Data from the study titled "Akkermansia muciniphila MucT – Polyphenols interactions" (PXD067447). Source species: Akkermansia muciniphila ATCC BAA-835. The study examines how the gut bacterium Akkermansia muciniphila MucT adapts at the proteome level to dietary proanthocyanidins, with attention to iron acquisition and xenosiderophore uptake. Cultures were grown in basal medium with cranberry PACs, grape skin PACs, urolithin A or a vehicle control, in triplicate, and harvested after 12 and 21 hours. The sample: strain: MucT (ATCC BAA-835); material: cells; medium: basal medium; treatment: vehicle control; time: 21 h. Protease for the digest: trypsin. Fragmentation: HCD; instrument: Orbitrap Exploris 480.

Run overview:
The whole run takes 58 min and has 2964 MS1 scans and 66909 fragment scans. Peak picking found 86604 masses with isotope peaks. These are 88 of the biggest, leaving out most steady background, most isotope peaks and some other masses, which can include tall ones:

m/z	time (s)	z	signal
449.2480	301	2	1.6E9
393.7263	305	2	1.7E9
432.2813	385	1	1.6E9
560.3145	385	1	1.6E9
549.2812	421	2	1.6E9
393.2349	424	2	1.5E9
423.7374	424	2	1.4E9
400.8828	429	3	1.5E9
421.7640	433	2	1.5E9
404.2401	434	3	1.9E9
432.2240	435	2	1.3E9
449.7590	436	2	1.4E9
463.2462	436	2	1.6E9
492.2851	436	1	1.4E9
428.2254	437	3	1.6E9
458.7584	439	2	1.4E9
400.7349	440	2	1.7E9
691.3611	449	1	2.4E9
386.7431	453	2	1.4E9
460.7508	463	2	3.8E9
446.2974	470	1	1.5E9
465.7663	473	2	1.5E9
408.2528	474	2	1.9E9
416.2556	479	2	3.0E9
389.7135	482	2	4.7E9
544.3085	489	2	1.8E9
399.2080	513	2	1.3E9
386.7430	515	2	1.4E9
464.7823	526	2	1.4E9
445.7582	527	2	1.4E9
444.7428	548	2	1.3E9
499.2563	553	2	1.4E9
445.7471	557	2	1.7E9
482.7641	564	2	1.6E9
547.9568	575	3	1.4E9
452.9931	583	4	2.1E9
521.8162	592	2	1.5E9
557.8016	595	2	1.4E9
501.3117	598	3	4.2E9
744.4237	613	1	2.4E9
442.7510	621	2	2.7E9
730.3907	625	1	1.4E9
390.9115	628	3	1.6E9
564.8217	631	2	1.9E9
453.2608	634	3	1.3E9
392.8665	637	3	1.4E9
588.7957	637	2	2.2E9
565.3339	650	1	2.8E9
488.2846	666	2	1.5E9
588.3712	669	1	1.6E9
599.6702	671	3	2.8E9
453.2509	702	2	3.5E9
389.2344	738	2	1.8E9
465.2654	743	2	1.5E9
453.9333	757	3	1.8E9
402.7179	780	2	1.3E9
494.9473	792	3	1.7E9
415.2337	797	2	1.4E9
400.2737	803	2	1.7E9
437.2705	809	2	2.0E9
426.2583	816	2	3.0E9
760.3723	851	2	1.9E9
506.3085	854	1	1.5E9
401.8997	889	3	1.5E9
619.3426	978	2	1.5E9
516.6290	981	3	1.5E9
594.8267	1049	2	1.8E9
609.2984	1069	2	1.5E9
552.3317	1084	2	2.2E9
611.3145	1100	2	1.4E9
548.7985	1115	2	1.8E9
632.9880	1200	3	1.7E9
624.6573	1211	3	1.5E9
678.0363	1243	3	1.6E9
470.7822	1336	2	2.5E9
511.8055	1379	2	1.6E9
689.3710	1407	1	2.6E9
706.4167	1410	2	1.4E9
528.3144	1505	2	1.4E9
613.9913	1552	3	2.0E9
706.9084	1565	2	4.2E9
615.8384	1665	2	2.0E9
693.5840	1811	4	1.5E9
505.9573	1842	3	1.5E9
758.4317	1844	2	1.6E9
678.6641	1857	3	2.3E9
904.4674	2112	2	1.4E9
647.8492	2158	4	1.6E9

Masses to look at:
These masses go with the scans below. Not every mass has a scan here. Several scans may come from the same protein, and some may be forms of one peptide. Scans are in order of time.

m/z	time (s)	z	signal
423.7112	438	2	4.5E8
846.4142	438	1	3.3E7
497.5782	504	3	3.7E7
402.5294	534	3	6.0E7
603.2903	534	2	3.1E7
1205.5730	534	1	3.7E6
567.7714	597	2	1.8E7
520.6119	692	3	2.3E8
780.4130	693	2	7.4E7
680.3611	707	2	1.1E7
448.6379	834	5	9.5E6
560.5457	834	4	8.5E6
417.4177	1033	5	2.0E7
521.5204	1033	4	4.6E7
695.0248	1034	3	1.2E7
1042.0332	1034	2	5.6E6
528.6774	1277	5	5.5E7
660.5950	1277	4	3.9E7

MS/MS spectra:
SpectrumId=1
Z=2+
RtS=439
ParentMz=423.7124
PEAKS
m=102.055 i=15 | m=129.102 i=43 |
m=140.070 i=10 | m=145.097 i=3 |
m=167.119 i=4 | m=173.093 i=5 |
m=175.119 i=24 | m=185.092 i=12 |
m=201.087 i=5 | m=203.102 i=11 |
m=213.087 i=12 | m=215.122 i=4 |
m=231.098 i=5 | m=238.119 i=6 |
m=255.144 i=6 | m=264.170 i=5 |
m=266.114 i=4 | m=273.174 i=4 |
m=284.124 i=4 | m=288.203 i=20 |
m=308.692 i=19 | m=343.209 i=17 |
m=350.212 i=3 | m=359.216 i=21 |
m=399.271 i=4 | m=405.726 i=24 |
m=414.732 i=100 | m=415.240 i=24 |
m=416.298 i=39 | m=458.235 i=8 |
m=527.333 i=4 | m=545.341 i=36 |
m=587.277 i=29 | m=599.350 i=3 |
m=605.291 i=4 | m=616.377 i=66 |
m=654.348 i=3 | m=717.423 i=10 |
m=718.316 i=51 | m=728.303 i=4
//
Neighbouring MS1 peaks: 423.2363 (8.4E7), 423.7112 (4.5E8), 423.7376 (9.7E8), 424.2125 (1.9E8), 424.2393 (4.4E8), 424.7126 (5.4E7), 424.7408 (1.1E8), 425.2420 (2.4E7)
First choice: KMEDAPR (99%)
Annotation:
y1: 175.119
y3: 343.209
y4: 458.235
y5: 587.277
y6: 718.316
y2-NH3: 255.144
internal DAP: 284.124
E immonium: 102.055

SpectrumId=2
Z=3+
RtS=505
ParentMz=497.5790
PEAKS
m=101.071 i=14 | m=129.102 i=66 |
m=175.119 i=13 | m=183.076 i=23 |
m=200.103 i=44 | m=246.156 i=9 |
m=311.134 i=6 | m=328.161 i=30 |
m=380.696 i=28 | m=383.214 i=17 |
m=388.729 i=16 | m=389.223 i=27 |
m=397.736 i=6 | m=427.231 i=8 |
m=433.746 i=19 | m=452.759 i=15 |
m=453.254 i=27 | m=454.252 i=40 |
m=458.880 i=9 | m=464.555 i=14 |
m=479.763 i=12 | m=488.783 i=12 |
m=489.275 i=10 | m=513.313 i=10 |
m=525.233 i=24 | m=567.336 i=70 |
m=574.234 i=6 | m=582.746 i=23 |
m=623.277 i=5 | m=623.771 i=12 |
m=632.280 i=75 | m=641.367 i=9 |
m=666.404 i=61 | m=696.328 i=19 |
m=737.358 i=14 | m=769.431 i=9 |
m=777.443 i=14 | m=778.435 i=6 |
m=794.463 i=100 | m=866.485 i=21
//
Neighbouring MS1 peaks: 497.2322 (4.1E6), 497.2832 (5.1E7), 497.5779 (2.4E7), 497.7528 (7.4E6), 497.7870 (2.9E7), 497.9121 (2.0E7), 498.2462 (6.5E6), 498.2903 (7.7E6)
First choice: VKVDC[Propionamide]DHYRER (75%)
Annotation:
y1: 175.119
y5++: 380.696
y7++: 525.233
y8++: 582.746
y9++: 632.280
y10++: 696.328
y10+++: 464.555
y8-NH3++: 574.234
y9-H2O++: 623.277
y9-NH3++: 623.771

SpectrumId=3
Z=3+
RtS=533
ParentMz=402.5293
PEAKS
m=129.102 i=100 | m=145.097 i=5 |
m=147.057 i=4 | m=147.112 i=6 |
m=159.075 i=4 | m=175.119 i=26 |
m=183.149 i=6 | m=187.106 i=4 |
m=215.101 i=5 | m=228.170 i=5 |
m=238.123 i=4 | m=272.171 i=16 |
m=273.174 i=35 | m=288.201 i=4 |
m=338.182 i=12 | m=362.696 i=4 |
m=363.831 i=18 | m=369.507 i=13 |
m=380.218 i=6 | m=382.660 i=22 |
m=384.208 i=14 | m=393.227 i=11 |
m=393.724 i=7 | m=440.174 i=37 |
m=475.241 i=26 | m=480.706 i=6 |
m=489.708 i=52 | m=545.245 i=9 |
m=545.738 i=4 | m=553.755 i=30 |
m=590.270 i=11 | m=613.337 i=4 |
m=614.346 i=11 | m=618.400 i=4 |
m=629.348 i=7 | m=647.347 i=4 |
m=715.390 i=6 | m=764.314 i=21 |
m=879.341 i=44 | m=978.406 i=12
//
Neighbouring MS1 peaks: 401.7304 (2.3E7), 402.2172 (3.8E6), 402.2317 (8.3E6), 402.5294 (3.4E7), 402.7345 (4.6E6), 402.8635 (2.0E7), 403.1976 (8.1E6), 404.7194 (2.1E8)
First choice: VKVDC[Propionamide]DHYR (90%)
Annotation:
y1: 175.119
y2: 338.182
y3: 475.241
y3++: 238.123
y4: 590.270
y5: 764.314
y5++: 382.660
y6: 879.341
y6++: 440.174
y7: 978.406
y7++: 489.708
y8++: 553.755
y8+++: 369.507
b2: 228.170
y7-H2O++: 480.706
y8-NH3++: 545.245
internal VD-CO: 187.106
internal VD: 215.101

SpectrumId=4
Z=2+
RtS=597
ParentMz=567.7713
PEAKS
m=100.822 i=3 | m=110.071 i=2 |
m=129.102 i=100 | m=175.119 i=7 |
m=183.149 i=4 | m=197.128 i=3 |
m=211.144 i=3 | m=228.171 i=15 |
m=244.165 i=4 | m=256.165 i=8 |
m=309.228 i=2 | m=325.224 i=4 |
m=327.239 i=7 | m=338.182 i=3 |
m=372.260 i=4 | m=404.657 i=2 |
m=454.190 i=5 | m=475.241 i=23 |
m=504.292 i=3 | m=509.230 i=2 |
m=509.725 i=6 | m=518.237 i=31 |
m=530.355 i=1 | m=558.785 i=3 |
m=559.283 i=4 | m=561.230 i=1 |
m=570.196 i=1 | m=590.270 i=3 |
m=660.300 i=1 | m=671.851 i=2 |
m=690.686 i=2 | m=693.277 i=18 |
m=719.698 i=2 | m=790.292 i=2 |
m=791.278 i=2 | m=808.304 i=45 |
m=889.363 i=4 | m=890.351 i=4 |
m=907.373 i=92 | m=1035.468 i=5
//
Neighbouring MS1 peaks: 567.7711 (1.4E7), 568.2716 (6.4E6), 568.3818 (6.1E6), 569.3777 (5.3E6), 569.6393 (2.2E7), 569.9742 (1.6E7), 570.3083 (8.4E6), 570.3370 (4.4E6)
Relative to scan 3, the neutral mass is about 71.04 Da lighter. Shared peaks include that scan's b2, y1, y2, y3 and y4. Shifted by that mass, divided by the ion's charge: scan 3's y5 to 693.277, y6 to 808.304, y6++ to 404.657, y7 to 907.373, y7++ to 454.190.
First choice: VKVDCDHYR (99%)
Annotation:
y1: 175.119
y2: 338.182
y3: 475.241
y4: 590.270
y5: 693.277
y6: 808.304
y6++: 404.657
y7: 907.373
y7++: 454.190
y8: 1035.468
y8++: 518.237
b2: 228.171
b3: 327.239
b6: 660.300
y6-H2O: 790.292
y6-NH3: 791.278
y7-H2O: 889.363
y7-NH3: 890.351
y8-H2O++: 509.230
y8-NH3++: 509.725
b2-NH3: 211.144
b3-H2O: 309.228
H immonium: 110.071

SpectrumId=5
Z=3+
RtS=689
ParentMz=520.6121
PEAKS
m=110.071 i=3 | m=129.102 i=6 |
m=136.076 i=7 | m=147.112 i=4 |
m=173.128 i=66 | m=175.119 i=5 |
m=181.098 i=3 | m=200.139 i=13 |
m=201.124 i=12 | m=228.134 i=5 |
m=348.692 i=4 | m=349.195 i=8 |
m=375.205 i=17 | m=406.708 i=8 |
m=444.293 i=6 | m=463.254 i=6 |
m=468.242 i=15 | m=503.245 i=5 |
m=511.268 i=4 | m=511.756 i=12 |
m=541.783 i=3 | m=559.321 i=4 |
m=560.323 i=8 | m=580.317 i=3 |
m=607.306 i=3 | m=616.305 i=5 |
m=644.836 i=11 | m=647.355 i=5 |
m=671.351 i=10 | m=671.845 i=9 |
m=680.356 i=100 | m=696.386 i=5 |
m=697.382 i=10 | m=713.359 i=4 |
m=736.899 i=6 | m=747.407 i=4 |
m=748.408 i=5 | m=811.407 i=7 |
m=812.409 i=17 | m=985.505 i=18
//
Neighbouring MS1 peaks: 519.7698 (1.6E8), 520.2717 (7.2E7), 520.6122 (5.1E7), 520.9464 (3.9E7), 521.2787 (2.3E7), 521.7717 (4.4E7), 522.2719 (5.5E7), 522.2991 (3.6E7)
First choice: SLAERVQESGKPMK (99%)
Annotation:
y1: 147.112
y3: 375.205
y5: 560.323
y6: 647.355
y10++: 580.317
y11++: 644.836
y12++: 680.356
y13++: 736.899
b2: 201.124
y1-H2O: 129.102
y9-H2O: 985.505
y12-H2O++: 671.351
y12-NH3++: 671.845
a2: 173.128
internal VQ-CO: 200.139
internal VQ: 228.134

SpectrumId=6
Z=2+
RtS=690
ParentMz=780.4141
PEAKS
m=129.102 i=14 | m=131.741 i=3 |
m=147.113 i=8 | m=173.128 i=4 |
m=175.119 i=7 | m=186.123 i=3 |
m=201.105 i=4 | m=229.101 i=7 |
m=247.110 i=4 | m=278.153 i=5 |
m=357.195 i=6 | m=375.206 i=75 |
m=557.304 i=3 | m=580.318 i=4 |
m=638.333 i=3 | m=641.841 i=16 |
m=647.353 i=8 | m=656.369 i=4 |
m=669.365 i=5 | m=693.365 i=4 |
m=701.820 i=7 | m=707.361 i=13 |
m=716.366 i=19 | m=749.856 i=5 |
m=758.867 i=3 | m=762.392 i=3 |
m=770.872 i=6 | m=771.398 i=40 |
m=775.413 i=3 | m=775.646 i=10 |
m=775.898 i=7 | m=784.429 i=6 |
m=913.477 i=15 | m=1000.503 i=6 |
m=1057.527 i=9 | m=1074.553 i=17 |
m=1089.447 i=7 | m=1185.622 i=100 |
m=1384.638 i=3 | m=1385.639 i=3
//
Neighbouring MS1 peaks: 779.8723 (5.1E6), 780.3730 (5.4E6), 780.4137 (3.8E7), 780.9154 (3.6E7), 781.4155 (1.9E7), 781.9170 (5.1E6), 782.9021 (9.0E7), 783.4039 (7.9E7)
The same neutral mass as scan 5, at another charge and at about the same time. Recurring here: that scan's y1, y3, y6 and y10++.
First choice: SLAERVQESGKPMK (99%)
Annotation:
y1: 147.113
y2: 278.153
y3: 375.206
y6: 647.353
y10++: 580.318
b5: 557.304
b6: 656.369
b7: 784.429
b8: 913.477
b9: 1000.503
b10: 1057.527
b11: 1185.622
b12++: 641.841
b13++: 707.361
y1-H2O: 129.102
y3-H2O: 357.195
a2: 173.128
internal GK: 186.123
internal PM-CO: 201.105
internal PM: 229.101

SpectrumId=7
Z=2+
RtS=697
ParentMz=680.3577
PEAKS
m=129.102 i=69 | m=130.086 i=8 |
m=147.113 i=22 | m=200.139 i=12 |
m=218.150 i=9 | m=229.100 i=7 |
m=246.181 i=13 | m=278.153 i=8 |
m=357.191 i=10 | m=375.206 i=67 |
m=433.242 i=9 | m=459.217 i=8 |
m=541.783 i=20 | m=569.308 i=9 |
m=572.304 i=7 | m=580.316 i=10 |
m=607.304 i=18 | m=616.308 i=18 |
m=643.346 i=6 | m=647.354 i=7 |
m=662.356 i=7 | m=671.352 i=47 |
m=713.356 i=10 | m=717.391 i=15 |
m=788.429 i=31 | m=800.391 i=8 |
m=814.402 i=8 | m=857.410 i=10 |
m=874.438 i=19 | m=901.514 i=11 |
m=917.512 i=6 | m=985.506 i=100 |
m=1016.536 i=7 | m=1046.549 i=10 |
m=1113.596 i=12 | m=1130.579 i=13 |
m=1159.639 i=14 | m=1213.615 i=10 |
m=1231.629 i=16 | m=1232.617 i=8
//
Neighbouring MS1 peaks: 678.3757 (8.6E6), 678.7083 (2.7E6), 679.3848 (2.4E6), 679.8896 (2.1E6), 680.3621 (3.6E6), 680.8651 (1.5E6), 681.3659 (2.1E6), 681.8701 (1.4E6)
Against scan 6, this peptide measures about 200.11 Da lighter. The peaks in common include that scan's y1, y2, y3, y6 and y10++. Shifted by that mass: scan 6's b5 to 357.191 (b3 here), b8 to 713.356 (b6 here), b9 to 800.391 (b7 here), b10 to 857.410 (b8 here), b11 to 985.506 (b9 here).
First choice: AERVQESGKPMK (99%)
Annotation:
y1: 147.113
y2: 278.153
y3: 375.206
y6: 647.354
y10++: 580.316
b3: 357.191
b6: 713.356
b7: 800.391
b8: 857.410
b9: 985.506
b10++: 541.783
b11++: 607.304
y1-H2O: 129.102
y1-NH3: 130.086
prec-H2O++: 671.352
internal PM: 229.100

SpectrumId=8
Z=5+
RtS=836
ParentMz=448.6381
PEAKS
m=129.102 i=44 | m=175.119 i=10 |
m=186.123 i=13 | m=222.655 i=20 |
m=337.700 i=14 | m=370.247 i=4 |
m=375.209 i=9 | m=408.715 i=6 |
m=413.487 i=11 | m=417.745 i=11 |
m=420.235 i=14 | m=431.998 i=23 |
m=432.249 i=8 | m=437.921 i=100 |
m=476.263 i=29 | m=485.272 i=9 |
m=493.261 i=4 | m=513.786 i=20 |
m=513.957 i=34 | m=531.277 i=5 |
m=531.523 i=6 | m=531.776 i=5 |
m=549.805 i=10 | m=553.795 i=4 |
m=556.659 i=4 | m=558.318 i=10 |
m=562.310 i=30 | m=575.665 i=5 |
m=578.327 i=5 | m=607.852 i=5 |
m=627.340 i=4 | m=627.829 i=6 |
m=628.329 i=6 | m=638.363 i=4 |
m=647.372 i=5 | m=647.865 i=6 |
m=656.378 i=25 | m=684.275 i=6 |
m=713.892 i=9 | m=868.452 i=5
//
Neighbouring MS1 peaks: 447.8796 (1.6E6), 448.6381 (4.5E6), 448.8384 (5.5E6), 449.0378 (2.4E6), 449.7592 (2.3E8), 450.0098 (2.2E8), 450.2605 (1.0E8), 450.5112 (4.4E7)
First choice: VQESGKPMKMPPLNAYHRR (90%)
Annotation:
y1: 175.119
y6++: 408.715
y8++: 513.786
y9++: 562.310
y9+++: 375.209
y10++: 627.829
y16+++: 628.329
b9++: 493.261
y9-NH3++: 553.795

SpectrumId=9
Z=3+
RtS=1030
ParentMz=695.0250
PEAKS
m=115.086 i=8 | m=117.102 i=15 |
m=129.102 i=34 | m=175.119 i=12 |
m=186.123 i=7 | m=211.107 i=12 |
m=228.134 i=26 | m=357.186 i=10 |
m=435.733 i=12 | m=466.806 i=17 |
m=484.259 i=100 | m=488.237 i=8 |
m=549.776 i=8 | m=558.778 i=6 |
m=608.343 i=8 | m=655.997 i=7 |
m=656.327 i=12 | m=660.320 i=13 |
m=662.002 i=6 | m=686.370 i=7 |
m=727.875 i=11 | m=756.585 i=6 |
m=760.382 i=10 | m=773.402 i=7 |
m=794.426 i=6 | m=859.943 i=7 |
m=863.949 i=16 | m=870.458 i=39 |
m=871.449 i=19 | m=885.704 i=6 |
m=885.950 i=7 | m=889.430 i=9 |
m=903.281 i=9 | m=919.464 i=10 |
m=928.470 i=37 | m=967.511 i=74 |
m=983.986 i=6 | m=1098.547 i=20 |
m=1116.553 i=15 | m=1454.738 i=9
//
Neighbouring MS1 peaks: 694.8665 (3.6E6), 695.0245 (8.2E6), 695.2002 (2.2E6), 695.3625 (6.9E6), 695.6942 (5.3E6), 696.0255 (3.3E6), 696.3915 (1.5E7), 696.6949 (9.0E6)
Compared with scan 8, the neutral mass is about 156.10 Da lighter. The peaks in common include that scan's y1. Moved by the same mass, divided by the ion's charge: scan 8's y8++ to 435.733 (y7++ here), y9++ to 484.259 (y8++ here), y10++ to 549.776 (y9++ here).
First choice: VQESGKPMKMPPLNAYHR (99%)
Annotation:
y1: 175.119
y5: 660.320
y6: 773.402
y7: 870.458
y7++: 435.733
y8: 967.511
y8++: 484.259
y9: 1098.547
y9++: 549.776
y12: 1454.738
y12++: 727.875
y15++: 863.949
y16++: 928.470
y17+++: 662.002
b2: 228.134
b10: 1116.553
b10++: 558.778
y16-H2O++: 919.464
y17-NH3++: 983.986
b2-NH3: 211.107
internal GK: 186.123
internal PMKM: 488.237

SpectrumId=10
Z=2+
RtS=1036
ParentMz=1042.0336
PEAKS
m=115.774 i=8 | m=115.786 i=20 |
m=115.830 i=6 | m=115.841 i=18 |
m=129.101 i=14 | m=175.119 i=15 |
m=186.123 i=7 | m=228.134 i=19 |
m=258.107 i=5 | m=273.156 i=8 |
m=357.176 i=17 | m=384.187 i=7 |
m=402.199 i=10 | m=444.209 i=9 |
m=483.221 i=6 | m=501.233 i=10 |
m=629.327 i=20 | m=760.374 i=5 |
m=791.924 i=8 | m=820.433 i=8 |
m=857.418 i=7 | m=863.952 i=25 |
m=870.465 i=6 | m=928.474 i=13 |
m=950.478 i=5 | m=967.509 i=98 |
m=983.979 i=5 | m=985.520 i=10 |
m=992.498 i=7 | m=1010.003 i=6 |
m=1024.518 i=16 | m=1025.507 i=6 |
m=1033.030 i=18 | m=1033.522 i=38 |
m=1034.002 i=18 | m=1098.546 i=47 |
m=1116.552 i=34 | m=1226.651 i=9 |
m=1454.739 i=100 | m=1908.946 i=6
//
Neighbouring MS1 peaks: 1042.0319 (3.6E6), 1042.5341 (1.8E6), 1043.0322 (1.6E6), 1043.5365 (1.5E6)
The same neutral mass as scan 9, at another charge and at about the same time. Shared peaks include that scan's b10, y1, y7, y8, y9, y12, y15++ and y16++.
First choice: VQESGKPMKMPPLNAYHR (99%)
Annotation:
y1: 175.119
y7: 870.465
y8: 967.509
y9: 1098.546
y10: 1226.651
y12: 1454.739
y13++: 791.924
y14++: 820.433
y15++: 863.952
y16++: 928.474
y17++: 992.498
b2: 228.134
b3: 357.176
b4: 444.209
b5: 501.233
b6: 629.327
b8: 857.418
b9: 985.520
b10: 1116.552
b17: 1908.946
y8-NH3: 950.478
y17-NH3++: 983.979
b5-H2O: 483.221
prec-H2O++: 1033.030
prec-NH3++: 1033.522
internal GK: 186.123
internal QE: 258.107
internal SGK: 273.156
internal ESGK: 402.199

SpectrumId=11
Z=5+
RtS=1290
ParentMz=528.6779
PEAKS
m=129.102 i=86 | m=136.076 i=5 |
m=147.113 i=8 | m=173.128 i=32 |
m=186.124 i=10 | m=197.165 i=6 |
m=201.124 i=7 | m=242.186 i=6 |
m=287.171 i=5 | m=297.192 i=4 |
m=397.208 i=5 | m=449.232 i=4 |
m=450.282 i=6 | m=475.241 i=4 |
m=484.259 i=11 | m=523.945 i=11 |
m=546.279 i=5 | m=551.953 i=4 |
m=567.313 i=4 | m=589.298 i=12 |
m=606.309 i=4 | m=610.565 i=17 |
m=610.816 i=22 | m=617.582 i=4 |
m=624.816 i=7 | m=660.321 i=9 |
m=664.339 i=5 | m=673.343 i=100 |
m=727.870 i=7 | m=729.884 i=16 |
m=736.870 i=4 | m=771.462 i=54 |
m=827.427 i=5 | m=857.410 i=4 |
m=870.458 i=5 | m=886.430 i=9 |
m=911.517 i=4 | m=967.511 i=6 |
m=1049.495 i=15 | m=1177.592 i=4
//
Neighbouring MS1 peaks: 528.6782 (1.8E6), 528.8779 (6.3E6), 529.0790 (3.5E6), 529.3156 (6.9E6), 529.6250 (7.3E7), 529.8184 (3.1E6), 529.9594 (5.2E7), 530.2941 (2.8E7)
Against scan 9, the neutral mass is about 556.30 Da heavier. The peaks in common include scan 9's y5, y7, y8, y8++ and y12++.
First choice: SLAERVQESGKPMKMPPLNAYHR (90%)
Annotation:
y3: 475.241
y4: 546.279
y5: 660.321
y7: 870.458
y8: 967.511
y8++: 484.259
y12++: 727.870
b2: 201.124
a2: 173.128
Y immonium: 136.076

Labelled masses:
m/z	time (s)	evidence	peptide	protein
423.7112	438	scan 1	KMEDAPR	KH domain-containing protein (A0A2N8HZ16)
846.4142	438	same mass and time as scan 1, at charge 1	KMEDAPR	KH domain-containing protein (A0A2N8HZ16)
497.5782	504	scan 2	VKVDC[Propionamide]DHYRER (uncertain)	KH domain-containing protein (A0A2N8HZ16), if the peptide is right
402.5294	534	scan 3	VKVDC[Propionamide]DHYR	KH domain-containing protein (A0A2N8HZ16)
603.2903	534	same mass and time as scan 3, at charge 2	VKVDC[Propionamide]DHYR	KH domain-containing protein (A0A2N8HZ16)
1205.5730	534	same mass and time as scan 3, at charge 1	VKVDC[Propionamide]DHYR	KH domain-containing protein (A0A2N8HZ16)
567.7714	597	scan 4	VKVDCDHYR	KH domain-containing protein (A0A2N8HZ16)
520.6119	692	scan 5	SLAERVQESGKPMK	KH domain-containing protein (A0A2N8HZ16)
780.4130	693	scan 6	SLAERVQESGKPMK	KH domain-containing protein (A0A2N8HZ16)
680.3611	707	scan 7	AERVQESGKPMK	KH domain-containing protein (A0A2N8HZ16)
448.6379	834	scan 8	VQESGKPMKMPPLNAYHRR	KH domain-containing protein (A0A2N8HZ16)
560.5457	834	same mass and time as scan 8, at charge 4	VQESGKPMKMPPLNAYHRR	KH domain-containing protein (A0A2N8HZ16)
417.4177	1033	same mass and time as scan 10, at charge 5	VQESGKPMKMPPLNAYHR	KH domain-containing protein (A0A2N8HZ16)
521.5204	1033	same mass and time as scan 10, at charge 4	VQESGKPMKMPPLNAYHR	KH domain-containing protein (A0A2N8HZ16)
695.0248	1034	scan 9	VQESGKPMKMPPLNAYHR	KH domain-containing protein (A0A2N8HZ16)
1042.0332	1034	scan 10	VQESGKPMKMPPLNAYHR	KH domain-containing protein (A0A2N8HZ16)
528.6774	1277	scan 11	SLAERVQESGKPMKMPPLNAYHR	KH domain-containing protein (A0A2N8HZ16)
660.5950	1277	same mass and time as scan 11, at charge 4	SLAERVQESGKPMKMPPLNAYHR	KH domain-containing protein (A0A2N8HZ16)

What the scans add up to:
- Scans 1, 3, 4, 5, 6, 7, 8, 9, 10 and 11: 7 peptides of KH domain-containing protein (CXT95_09190, A0A2N8HZ16). These scans cover residues 67-82 and 95-118 of its 149 residues. Scan 2 may belong here too.